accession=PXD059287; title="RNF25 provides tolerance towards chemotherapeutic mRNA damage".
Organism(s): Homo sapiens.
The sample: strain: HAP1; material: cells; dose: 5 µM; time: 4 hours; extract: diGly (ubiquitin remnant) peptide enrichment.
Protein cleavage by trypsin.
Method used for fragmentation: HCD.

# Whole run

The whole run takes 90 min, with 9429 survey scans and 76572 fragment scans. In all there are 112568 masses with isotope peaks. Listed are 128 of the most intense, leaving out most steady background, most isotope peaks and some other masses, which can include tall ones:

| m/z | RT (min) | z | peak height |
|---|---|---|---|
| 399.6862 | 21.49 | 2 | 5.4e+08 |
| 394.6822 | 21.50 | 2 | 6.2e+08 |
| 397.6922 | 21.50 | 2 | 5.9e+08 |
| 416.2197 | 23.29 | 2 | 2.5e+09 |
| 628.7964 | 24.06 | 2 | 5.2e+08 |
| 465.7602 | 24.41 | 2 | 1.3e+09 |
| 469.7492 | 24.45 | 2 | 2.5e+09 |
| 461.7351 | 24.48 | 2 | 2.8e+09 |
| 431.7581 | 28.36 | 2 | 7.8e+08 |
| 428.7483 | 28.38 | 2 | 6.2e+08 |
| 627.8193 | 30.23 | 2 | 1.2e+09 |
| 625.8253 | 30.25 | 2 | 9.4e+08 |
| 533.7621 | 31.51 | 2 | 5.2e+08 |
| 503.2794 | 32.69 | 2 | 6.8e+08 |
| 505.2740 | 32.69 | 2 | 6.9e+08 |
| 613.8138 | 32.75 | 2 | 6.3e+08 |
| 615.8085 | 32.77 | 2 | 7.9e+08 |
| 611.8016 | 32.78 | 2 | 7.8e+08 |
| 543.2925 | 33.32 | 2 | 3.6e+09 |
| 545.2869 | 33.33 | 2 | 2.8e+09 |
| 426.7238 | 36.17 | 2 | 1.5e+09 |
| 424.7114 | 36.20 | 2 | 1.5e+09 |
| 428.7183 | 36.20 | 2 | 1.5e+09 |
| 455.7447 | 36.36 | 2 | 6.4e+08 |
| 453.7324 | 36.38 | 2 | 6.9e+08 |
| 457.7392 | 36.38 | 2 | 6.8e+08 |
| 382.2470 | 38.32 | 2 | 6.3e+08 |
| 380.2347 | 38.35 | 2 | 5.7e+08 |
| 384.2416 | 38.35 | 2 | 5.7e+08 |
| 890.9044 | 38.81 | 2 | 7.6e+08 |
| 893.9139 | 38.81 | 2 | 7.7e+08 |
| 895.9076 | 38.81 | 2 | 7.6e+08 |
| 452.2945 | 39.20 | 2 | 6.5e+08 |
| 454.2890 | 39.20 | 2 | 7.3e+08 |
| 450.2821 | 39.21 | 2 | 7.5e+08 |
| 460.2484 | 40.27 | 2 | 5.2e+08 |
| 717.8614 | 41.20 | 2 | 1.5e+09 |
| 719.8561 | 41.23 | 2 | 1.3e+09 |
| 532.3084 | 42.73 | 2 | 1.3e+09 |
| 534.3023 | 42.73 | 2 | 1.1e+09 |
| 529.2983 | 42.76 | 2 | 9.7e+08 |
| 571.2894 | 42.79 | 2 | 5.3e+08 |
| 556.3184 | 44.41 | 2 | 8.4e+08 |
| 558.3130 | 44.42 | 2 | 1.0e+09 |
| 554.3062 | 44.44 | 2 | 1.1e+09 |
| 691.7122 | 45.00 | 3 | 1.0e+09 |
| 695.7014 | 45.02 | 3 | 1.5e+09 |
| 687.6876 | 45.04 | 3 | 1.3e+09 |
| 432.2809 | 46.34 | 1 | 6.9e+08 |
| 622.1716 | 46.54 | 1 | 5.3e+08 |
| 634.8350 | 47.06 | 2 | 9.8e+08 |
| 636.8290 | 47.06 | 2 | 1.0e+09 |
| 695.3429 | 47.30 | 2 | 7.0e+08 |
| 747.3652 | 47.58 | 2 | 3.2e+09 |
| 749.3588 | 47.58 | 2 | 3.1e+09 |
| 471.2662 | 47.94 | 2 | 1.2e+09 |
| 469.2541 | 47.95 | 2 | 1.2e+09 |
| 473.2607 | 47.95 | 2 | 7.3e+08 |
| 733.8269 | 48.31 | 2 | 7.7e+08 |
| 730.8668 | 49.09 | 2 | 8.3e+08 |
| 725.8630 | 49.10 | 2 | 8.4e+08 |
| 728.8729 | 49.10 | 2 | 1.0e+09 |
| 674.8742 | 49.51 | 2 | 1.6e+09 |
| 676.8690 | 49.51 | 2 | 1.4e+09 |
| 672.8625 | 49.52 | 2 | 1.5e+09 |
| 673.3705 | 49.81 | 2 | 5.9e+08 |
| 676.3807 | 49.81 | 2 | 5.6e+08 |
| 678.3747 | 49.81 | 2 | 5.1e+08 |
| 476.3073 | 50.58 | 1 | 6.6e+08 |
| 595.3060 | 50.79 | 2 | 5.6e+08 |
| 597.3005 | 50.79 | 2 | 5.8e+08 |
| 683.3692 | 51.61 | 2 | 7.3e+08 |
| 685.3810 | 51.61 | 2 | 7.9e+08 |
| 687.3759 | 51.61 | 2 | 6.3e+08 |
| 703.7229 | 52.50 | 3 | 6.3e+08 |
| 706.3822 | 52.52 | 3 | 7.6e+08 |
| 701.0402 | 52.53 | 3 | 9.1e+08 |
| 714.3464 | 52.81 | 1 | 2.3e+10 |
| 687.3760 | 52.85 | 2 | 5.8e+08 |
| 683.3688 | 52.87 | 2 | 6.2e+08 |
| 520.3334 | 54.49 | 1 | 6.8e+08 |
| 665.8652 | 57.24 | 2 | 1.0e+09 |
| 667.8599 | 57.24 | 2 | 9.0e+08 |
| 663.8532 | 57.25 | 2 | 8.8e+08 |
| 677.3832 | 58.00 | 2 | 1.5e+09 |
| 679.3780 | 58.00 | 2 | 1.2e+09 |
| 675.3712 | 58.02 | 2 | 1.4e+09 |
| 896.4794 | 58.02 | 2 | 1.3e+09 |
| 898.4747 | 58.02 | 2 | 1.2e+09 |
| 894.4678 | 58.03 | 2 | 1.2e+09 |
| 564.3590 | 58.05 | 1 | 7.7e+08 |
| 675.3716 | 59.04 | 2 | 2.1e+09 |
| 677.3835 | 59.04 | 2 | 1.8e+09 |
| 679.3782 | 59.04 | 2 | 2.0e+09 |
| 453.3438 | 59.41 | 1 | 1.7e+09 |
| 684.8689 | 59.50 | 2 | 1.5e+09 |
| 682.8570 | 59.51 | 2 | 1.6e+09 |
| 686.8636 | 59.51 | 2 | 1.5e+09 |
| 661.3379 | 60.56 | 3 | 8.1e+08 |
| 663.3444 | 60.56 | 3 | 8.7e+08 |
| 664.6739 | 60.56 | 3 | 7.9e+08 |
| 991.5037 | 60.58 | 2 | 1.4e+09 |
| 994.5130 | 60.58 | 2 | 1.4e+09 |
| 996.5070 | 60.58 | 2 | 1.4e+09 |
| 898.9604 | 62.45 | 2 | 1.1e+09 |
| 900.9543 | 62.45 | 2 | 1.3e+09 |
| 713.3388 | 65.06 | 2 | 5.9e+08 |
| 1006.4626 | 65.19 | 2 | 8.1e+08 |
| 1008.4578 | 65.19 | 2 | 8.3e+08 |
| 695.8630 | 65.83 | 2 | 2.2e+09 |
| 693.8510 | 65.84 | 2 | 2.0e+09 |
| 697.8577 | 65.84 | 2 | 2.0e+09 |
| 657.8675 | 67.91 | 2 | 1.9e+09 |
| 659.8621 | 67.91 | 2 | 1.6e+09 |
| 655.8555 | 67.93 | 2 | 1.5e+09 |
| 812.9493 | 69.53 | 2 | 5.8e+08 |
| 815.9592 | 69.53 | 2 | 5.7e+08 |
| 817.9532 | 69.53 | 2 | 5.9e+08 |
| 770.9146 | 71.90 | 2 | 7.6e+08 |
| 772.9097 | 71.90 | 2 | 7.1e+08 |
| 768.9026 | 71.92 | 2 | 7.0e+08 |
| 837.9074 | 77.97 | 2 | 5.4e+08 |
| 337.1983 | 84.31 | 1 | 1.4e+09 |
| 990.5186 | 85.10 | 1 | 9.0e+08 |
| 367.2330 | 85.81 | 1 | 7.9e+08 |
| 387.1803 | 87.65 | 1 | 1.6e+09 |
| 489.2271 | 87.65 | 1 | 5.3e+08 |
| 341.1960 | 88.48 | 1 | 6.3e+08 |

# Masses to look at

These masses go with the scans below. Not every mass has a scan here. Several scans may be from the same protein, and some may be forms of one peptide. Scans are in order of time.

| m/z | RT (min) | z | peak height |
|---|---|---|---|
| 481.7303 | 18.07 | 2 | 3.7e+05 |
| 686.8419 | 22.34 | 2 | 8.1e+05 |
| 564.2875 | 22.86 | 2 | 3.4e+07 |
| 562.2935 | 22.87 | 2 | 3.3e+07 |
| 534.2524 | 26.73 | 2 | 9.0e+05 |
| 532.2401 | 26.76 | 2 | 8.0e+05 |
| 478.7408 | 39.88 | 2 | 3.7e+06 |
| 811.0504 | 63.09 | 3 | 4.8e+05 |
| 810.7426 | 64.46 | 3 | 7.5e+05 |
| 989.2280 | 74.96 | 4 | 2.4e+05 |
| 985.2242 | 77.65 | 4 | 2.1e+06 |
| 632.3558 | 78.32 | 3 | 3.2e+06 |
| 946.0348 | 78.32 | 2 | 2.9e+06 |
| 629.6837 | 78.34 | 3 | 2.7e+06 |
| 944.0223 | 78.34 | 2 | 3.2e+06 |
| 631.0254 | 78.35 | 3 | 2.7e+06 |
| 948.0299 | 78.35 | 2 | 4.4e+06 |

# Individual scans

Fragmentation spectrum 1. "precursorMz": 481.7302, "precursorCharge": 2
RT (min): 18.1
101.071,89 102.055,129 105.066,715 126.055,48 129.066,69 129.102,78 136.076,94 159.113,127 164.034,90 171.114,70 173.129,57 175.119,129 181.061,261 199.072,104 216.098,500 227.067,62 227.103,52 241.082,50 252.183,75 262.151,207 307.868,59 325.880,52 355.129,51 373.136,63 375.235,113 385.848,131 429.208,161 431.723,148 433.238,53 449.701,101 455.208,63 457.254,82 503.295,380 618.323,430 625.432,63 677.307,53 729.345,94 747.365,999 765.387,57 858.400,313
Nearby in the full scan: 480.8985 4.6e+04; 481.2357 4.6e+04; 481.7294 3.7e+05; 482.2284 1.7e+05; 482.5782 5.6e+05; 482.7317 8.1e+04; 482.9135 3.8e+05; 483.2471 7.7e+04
Assigned peaks: y6 747.37, b2 216.10, y5 618.32, y4 503.30, y7-NH3 858.40, y2 262.15, y7-H2O++ 429.21, y1 175.12, imm. E 102.06, y3 375.24, b2-NH3 199.07, imm. Q 101.07, int(QED) 373.14
Sequence: SQEDQLSR
Posterior probability: 98%
Source protein: Charged multivesicular body protein 1a (CHMP1A, Q9HD42)

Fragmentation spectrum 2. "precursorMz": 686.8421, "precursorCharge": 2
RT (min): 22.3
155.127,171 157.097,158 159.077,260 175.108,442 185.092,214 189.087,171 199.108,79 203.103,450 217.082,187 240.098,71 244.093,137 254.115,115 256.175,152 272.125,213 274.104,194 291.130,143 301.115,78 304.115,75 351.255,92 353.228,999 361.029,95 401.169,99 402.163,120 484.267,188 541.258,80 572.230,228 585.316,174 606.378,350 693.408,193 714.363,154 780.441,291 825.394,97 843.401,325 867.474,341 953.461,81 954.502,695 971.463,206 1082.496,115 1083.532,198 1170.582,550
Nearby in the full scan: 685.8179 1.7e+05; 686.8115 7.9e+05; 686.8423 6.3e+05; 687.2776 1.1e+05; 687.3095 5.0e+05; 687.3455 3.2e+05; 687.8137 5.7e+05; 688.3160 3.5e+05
Assigned peaks: y10 954.50, y12 1170.58, b2 203.10, a2 175.11, y6 606.38, y9 867.47, y8 780.44, int(SA) 159.08, b2-H2O 185.09, b3-H2O 272.13, y7 693.41, int(SE) 217.08, int(TS) 189.09, b4-H2O 401.17, y3 351.26, int(SES) 304.12
Sequence: TTSESSSSPSASLK[+4.0251]
Posterior probability: 99%
Source protein: Integrator complex subunit 12 (INTS12, Q96CB8)

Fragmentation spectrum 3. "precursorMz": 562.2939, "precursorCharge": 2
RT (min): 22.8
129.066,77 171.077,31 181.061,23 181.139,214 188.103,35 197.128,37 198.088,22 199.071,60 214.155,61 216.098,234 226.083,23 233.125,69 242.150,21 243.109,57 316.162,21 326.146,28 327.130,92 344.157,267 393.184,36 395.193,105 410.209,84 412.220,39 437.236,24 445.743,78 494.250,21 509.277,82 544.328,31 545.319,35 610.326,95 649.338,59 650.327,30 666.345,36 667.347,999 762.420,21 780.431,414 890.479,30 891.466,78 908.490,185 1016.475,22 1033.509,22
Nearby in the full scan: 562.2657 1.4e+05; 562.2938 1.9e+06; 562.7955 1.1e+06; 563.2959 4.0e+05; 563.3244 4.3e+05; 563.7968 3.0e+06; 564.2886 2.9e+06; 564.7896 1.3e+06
Assigned peaks: y6 667.35, y7 780.43, b3 344.16, b2 216.10, y1 181.14, y8 908.49, y5 610.33, b3-NH3 327.13, y3 410.21, y4 509.28, y8-NH3 891.47, y8-H2O++ 445.74, int(QI-CO) 214.16, b2-NH3 199.07, y6-H2O 649.34, int(NQ) 243.11, y3-NH3 393.18, a2 188.10, y8-H2O 890.48, b3-H2O 326.15, b2-H2O 198.09, int(QI) 242.15, a3 316.16, y7-H2O 762.42
Sequence: TNQIGTVNDR[+6.0201]
Posterior probability: 99%
Source protein: IST1 homolog (IST1, P53990)

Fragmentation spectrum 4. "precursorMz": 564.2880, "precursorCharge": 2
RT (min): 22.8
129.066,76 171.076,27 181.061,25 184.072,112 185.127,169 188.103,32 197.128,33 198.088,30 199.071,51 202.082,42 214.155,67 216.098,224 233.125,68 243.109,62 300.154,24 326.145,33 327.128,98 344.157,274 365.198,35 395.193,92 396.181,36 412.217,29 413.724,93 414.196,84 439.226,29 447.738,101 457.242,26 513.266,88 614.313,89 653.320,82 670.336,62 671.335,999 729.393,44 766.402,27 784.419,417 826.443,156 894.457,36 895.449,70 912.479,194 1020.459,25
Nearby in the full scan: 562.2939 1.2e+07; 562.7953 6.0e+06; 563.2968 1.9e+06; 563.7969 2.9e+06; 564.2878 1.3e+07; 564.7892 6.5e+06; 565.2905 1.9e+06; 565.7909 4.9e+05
Compared with scan 3, this peptide measures about 3.99 Da heavier. Recurring here: scan 3's b2 and b3. Moved by the same mass: scan 3's y1 to 185.13, y3 to 414.20, y4 to 513.27, y5 to 614.31, y6 to 671.34.
Assigned peaks: y6 671.34, y7 784.42, b3 344.16, b2 216.10, y8 912.48, y1 185.13, y8-H2O++ 447.74, b3-NH3 327.13, y5 614.31, y4 513.27, y3 414.20, y6-H2O 653.32, y8-NH3 895.45, int(NQ) 243.11, b2-NH3 199.07, b3-H2O 326.15, a2 188.10, b2-H2O 198.09, b4-H2O 439.23, y7-H2O 766.40, b4 457.24, y2 300.15
Sequence: TNQIGTVNDR[+10.0083]
Posterior probability: 99%
Source protein: IST1 homolog (IST1, P53990)

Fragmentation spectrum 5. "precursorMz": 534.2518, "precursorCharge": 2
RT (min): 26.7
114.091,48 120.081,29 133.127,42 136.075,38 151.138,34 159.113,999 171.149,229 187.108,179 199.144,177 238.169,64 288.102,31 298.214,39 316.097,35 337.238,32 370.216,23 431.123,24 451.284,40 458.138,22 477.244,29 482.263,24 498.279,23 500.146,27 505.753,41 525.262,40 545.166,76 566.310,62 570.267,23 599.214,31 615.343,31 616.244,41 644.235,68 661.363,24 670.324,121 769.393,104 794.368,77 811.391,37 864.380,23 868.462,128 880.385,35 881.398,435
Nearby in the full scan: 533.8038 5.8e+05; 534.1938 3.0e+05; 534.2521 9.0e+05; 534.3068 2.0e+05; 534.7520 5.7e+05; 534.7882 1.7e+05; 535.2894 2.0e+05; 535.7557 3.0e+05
Assigned peaks: a2 159.11, y7 881.40, b2 187.11, y6 794.37, int(SC[+125.0477]DN) 545.17, y2 238.17, y5 566.31, y1-H2O 133.13, y4 451.28, int(SC[+125.0477]) 316.10, y1 151.14, y3 337.24, b5-H2O 599.21, int(SC[+125.0477]-CO) 288.10, int(SC[+125.0477]D) 431.12, y7-NH3 864.38, int(C[+125.0477]DN) 458.14
Sequence: SVSC[+125.0477]DNVSK[+4.0251]
Posterior probability: 90%
Source protein: Integrator complex subunit 12 (INTS12, Q96CB8)

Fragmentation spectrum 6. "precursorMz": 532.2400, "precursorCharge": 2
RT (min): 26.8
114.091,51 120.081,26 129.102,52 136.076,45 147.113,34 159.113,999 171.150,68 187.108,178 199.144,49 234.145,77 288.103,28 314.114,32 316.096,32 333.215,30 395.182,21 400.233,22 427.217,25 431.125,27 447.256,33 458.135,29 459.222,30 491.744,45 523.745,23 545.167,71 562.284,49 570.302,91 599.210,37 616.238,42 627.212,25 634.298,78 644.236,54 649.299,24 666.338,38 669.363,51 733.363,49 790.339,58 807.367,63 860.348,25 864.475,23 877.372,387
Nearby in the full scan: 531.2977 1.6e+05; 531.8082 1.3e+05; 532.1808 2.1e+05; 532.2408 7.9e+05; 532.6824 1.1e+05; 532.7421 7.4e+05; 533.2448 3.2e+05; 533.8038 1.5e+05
Relative to scan 5, this peptide measures about 4.02 Da lighter. Recurring here: that scan's b2. Shifted by that mass: scan 5's y1 to 147.11, y2 to 234.15, y3 to 333.22, y4 to 447.26, y5 to 562.28.
Assigned peaks: a2 159.11, y7 877.37, b2 187.11, y2 234.15, int(SC[+125.0477]DN) 545.17, y6 790.34, y1-H2O 129.10, y5 562.28, b5-H2O 599.21, y1 147.11, y4 447.26, int(SC[+125.0477]) 316.10, y3 333.22, int(C[+125.0477]DN) 458.14, int(SC[+125.0477]-CO) 288.10, int(SC[+125.0477]D) 431.13, y7-NH3 860.35
Sequence: SVSC[+125.0477]DNVSK
Posterior probability: 90%
Source protein: Integrator complex subunit 12 (INTS12, Q96CB8)

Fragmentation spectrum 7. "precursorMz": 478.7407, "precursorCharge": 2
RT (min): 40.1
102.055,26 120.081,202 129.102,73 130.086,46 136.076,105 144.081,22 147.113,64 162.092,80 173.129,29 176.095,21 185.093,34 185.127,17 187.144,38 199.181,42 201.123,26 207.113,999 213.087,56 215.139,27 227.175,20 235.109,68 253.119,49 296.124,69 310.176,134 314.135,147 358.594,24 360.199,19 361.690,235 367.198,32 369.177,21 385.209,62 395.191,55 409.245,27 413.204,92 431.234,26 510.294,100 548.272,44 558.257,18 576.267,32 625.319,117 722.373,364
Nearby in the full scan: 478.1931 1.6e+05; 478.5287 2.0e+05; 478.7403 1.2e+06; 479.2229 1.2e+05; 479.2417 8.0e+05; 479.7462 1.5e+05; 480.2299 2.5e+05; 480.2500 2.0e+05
Assigned peaks: a2 207.11, y6 722.37, y6++ 361.69, imm. F 120.08, int(PDT) 314.14, y2 310.18, y5 625.32, imm. Y 136.08, y4 510.29, int(PDTV) 413.20, y1-H2O 129.10, int(PDT-H2O) 296.12, b2 235.11, y1 147.11, int(PD) 213.09, y1-NH3 130.09, int(PD-CO) 185.09, int(PDTVY) 576.27, int(TV-CO) 173.13, y3 409.25, int(TV) 201.12
Sequence: SFPDTVYK
Posterior probability: 99%
Source protein: Dihydropyrimidinase-related protein 5 (DPYSL5, Q9BPU6)

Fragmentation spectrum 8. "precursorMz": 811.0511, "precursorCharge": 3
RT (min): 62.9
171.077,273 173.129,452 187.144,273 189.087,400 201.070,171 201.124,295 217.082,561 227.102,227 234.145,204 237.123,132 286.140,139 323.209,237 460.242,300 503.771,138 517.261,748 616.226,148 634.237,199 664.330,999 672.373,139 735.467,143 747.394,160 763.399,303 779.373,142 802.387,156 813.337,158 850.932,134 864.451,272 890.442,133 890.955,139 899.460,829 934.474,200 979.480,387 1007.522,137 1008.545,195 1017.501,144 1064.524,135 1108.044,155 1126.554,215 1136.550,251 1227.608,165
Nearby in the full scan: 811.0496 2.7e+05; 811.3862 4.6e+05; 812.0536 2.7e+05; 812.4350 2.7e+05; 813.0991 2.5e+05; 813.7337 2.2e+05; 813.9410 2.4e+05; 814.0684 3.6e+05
Assigned peaks: y6 664.33, y16++ 899.46, y5 517.26, b2 217.08, int(TV-CO) 173.13, a2 189.09, y9 979.48, y7 763.40, y4 460.24, int(TV) 201.12, y8 864.45, int(PPK) 323.21, int(EP) 227.10, y10 1126.55, y2 234.15, b6 634.24, y11 1227.61, y20++ 1108.04, b6-H2O 616.23, y16-NH3++ 890.96, int(PPKTFT) 672.37, y19++ 1064.52, y15++ 850.93, y16-H2O++ 890.44
Sequence: TDSSNEPPKTFTFDTVFGPESK
Posterior probability: 99%
Source protein: Kinesin-like protein KIF3A (KIF3A, Q9Y496)

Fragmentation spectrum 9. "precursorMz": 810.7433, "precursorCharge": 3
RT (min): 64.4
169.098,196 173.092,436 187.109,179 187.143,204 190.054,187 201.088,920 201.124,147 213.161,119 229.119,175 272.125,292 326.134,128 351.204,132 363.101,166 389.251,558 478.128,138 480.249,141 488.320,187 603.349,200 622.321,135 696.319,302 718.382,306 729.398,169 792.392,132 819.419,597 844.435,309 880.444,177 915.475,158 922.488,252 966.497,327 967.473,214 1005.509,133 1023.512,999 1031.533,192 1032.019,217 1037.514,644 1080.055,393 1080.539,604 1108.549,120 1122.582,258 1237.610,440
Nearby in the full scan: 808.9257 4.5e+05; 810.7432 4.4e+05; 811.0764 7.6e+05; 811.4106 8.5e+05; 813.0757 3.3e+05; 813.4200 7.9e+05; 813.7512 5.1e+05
Assigned peaks: y8 1023.51, b2 201.09, b11 1080.54, y6 819.42, y2 389.25, y10 1237.61, a2 173.09, y19++ 1080.06, y7 966.50, y5 718.38, b3 272.13, y9 1122.58, y4 603.35, int(AP) 169.10, y18++ 1031.53, y3 488.32, int(VE) 229.12, int(VE-CO) 201.12, int(PPGVE) 480.25, b7 622.32, y8-H2O 1005.51, int(PPGV) 351.20
Sequence: AEAPPGVETDLIDVGFTDDVK[+114.0429]K
Posterior probability: 98%
Source protein: IST1 homolog (IST1, P53990)

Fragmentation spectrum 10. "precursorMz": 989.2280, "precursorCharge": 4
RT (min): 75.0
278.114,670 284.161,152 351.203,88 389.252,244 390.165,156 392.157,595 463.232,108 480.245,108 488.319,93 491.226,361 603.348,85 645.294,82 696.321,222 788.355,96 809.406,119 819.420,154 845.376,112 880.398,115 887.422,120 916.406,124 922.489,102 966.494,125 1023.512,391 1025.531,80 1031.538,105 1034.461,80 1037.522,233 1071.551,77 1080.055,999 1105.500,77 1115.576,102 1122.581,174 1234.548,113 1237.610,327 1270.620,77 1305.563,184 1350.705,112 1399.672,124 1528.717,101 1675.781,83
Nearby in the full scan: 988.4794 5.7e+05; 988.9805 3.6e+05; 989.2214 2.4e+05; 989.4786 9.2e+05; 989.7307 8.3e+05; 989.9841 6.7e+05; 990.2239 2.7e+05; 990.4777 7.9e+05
Against scan 9, this peptide measures about 1523.67 Da heavier. Recurring here: that scan's y4, y6, y7, y8, y9, y10, y18++ and y19++.
Assigned peaks: y19++ 1080.06, b2 278.11, b3 392.16, y8 1023.51, b4 491.23, y10 1237.61, y2 389.25, y9 1122.58, int(PYE) 390.17, y6 819.42, y7 966.49, b7 880.40, y11 1350.71, int(PPGVE) 480.25, a4 463.23, y18++ 1031.54, y20++ 1115.58, y3 488.32, int(PPGV) 351.20, y4 603.35, int(PDSVVM[+15.9949]) 645.29, y19-NH3++ 1071.55
Sequence: NYNVPYEPDSVVM[+15.9949]AEAPPGVETDLIDVGFTDDVK[+114.0429]K
Posterior probability: 90%
Source protein: IST1 homolog (IST1, P53990)

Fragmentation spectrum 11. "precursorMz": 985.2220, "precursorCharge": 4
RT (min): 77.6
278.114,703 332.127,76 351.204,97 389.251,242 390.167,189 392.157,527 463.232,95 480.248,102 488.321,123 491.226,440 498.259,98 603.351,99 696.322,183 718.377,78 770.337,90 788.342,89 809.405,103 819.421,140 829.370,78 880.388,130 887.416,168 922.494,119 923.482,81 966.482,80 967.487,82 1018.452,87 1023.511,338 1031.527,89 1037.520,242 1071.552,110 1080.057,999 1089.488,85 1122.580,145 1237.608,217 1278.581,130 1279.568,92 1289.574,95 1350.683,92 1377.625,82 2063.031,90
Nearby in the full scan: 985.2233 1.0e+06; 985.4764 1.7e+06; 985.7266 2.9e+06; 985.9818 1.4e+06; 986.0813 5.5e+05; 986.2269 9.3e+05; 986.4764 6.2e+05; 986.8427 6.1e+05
Relative to scan 10, this peptide measures about 16.02 Da lighter. Recurring here: that scan's y6, y7, y8, y9, y10, y11, y18++ and y19++.
Assigned peaks: y19++ 1080.06, b2 278.11, b3 392.16, b4 491.23, y8 1023.51, y2 389.25, y10 1237.61, int(PYE) 390.17, y9 1122.58, y6 819.42, b11 1278.58, b7 880.39, y3 488.32, y19-NH3++ 1071.55, int(PPGVE) 480.25, y4 603.35, int(PDSVV) 498.26, int(PPGV) 351.20, a4 463.23, y11 1350.68, y18++ 1031.53, y7 isotope 967.49, b12 1377.63, y7 966.48, y5 718.38, int(MAE) 332.13
Sequence: NYNVPYEPDSVVMAEAPPGVETDLIDVGFTDDVK[+114.0429]K
Posterior probability: 99%
Source protein: IST1 homolog (IST1, P53990)

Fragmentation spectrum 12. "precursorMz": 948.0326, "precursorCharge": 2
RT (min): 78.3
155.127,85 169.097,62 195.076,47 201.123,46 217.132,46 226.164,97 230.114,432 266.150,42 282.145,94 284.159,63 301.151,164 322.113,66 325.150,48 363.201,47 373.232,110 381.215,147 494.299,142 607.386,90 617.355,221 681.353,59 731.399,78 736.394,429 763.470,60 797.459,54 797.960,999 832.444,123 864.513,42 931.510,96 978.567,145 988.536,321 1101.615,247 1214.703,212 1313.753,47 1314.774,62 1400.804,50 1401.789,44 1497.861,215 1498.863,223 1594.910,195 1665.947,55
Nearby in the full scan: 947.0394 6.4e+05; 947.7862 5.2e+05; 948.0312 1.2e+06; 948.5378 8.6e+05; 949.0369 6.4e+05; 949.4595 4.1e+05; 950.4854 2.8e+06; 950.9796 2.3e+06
Assigned peaks: y15++ 797.96, b2 230.11, y9 988.54, y10 1101.62, y14 isotope 1498.86, y5 617.36, y14 1497.86, y11 1214.70, y15 1594.91, b3 301.15, int(PPSV) 381.22, int(PPSVI) 494.30, y7 832.44, y3 373.23, y2 226.16, y8 931.51, int(PPS) 282.15, int(PPSVIL) 607.39, y1 155.13, y6 731.40, int(PSV) 284.16, int(AP) 169.10, b7 681.35, y16 1665.95, y13 1400.80, int(VT) 201.12, int(APP) 266.15
Sequence: TQAPPSVILGVTNPFFAK[+8.0142]
Posterior probability: 99%
Source protein: Protein DENND6A (DENND6A, Q8IWF6)

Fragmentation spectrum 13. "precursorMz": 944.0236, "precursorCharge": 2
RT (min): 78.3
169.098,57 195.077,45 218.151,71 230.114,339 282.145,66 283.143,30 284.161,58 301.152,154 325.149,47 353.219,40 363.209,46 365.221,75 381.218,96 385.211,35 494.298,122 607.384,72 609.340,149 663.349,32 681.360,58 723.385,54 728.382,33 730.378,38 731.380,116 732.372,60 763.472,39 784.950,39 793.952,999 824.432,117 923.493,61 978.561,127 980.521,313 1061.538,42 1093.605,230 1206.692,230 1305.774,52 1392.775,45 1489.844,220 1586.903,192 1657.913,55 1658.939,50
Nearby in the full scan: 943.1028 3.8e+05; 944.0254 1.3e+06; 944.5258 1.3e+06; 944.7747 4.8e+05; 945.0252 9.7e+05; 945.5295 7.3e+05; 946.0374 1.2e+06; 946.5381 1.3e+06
Relative to scan 12, this peptide measures about 8.02 Da lighter. Recurring here: scan 12's b2, b3 and b7. Moved by the same mass: that scan's y2 to 218.15, y3 to 365.22, y5 to 609.34, y6 to 723.39, y7 to 824.43.
Assigned peaks: y15++ 793.95, b2 230.11, y9 980.52, y11 1206.69, y10 1093.61, y14 1489.84, y15 1586.90, b3 301.15, y5 609.34, int(PPSVI) 494.30, y7 824.43, y3 365.22, int(PPSVIL) 607.38, y2 218.15, int(PPS) 282.15, y8 923.49, int(PSV) 284.16, b7 681.36, int(AP) 169.10, y6 723.39, y12 1305.77, y13 1392.78, y15-H2O++ 784.95, b7-H2O 663.35, b3-H2O 283.14
Sequence: TQAPPSVILGVTNPFFAK
Posterior probability: 99%
Source protein: Protein DENND6A (DENND6A, Q8IWF6)

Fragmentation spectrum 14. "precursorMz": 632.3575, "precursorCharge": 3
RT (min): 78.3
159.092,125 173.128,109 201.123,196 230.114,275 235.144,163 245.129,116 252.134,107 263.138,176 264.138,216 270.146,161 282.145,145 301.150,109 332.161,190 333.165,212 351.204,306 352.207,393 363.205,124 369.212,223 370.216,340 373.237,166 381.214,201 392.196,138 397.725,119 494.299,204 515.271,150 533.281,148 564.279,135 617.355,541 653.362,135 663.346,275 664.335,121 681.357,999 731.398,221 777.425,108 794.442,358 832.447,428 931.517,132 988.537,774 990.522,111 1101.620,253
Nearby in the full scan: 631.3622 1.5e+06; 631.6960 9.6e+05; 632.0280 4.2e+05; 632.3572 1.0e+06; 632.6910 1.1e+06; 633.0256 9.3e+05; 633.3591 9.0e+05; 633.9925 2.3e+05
Same neutral mass as scan 12, in a different charge state and at about the same time. Recurring here: scan 12's b7, y3, y5, y6, y7, y8, y9 and y10.
Assigned peaks: b7 681.36, y9 988.54, y5 617.36, y7 832.45, b8 794.44, b7-H2O 663.35, b2 230.11, y10 1101.62, y6 731.40, int(PPSVI) 494.30, int(PPSV) 381.21, int(VT) 201.12, y3 373.24, int(PPS) 282.15, int(PFF) 392.20, a7 653.36, b6-H2O 564.28, y8 931.52, b7-NH3 664.34, int(PF) 245.13, int(VT-CO) 173.13, b3 301.15
Sequence: TQAPPSVILGVTNPFFAK[+8.0142]
Posterior probability: 99%
Source protein: Protein DENND6A (DENND6A, Q8IWF6)

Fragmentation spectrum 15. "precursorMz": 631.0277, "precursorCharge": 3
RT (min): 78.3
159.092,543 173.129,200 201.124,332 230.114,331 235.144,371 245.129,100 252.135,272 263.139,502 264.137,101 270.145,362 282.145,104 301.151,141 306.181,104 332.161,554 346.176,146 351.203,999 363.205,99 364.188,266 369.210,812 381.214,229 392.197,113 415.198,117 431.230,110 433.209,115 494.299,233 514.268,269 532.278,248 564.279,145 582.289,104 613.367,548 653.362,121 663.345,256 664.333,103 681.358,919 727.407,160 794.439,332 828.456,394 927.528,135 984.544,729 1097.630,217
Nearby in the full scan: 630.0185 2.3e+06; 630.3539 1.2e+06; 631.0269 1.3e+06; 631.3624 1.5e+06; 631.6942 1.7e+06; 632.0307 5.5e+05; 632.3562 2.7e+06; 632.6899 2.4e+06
Relative to scan 13, this peptide measures about 4.03 Da heavier. Recurring here: scan 13's b2, b3 and b7. Shifted by that mass: scan 13's y5 to 613.37, y6 to 727.41, y7 to 828.46, y8 to 927.53, y9 to 984.54.
Assigned peaks: b7 681.36, y9 984.54, y5 613.37, y7 828.46, b8 794.44, b2 230.11, b7-H2O 663.35, int(PPSVI) 494.30, int(PPSV) 381.21, y10 1097.63, y6 727.41, b6-H2O 564.28, b3 301.15, y8 927.53, a7 653.36, int(PFF) 392.20, int(PPS) 282.15, b6 582.29, b7-NH3 664.33
Sequence: TQAPPSVILGVTNPFFAK[+4.0251]
Posterior probability: 99%
Source protein: Protein DENND6A (DENND6A, Q8IWF6)

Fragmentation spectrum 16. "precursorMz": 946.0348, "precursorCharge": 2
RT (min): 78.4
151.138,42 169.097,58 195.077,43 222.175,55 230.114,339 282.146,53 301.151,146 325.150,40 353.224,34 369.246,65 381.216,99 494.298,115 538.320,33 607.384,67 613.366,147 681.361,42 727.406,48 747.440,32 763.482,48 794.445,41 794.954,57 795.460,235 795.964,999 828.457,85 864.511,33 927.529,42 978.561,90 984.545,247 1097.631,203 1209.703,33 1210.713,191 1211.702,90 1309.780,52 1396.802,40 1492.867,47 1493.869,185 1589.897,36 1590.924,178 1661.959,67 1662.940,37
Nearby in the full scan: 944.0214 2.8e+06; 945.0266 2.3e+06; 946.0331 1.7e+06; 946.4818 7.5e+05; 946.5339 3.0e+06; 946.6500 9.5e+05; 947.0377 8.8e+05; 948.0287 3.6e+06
Same neutral mass as scan 15, in a different charge state and at about the same time. Shared peaks include scan 15's b7, b8, y5, y6, y7, y8, y9 and y10.
Assigned peaks: y15++ 795.96, b2 230.11, y9 984.55, y10 1097.63, y11 1210.71, y14 1493.87, y15 1590.92, y5 613.37, b3 301.15, int(PPSVI) 494.30, int(PPSV) 381.22, y7 828.46, int(PPSVIL) 607.38, y16 1661.96, y3 369.25, int(AP) 169.10, y2 222.18, int(PPS) 282.15, y12 1309.78, y6 727.41, b7 681.36, y8 927.53, y1 151.14, b8 794.45, y14++ 747.44
Sequence: TQAPPSVILGVTNPFFAK[+4.0251]
Posterior probability: 99%
Source protein: Protein DENND6A (DENND6A, Q8IWF6)

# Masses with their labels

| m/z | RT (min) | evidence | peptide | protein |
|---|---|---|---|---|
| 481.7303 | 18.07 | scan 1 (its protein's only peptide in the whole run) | SQEDQLSR | CHMP1A (rests on one peptide) |
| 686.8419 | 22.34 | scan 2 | TTSESSSSPSASLK[+4.0251] | INTS12 |
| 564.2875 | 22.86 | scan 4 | TNQIGTVNDR[+10.0083] | IST1 |
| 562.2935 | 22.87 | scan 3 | TNQIGTVNDR[+6.0201] | IST1 |
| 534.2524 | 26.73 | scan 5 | SVSC[+125.0477]DNVSK[+4.0251] | INTS12 |
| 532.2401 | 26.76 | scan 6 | SVSC[+125.0477]DNVSK | INTS12 |
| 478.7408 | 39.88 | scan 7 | SFPDTVYK | DPYSL5 |
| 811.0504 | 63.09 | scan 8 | TDSSNEPPKTFTFDTVFGPESK | KIF3A |
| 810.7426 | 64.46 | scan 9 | AEAPPGVETDLIDVGFTDDVK[+114.0429]K | IST1 |
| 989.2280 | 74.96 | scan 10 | NYNVPYEPDSVVM[+15.9949]AEAPPGVETDLIDVGFTDDVK[+114.0429]K | IST1 |
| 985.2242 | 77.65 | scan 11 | NYNVPYEPDSVVMAEAPPGVETDLIDVGFTDDVK[+114.0429]K | IST1 |
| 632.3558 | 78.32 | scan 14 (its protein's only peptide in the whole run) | TQAPPSVILGVTNPFFAK[+8.0142] | DENND6A (rests on one peptide) |
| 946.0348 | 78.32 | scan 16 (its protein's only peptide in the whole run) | TQAPPSVILGVTNPFFAK[+4.0251] | DENND6A (rests on one peptide) |
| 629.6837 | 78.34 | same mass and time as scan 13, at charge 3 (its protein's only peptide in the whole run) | TQAPPSVILGVTNPFFAK | DENND6A (rests on one peptide) |
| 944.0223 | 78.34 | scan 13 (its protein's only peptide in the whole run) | TQAPPSVILGVTNPFFAK | DENND6A (rests on one peptide) |
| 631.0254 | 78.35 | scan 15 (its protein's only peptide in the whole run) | TQAPPSVILGVTNPFFAK[+4.0251] | DENND6A (rests on one peptide) |
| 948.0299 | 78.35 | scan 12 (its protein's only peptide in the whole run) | TQAPPSVILGVTNPFFAK[+8.0142] | DENND6A (rests on one peptide) |

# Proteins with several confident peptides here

- Scans 2, 5 and 6: 2 peptides of Integrator complex subunit 12 (INTS12, Q96CB8). These scans cover residues 376-384 and 420-433 of its 462 residues.
- Scans 3, 4, 9, 10 and 11: 3 peptides of IST1 homolog (IST1, P53990). These scans cover residues 138-147 and 172-206 of its 364 residues.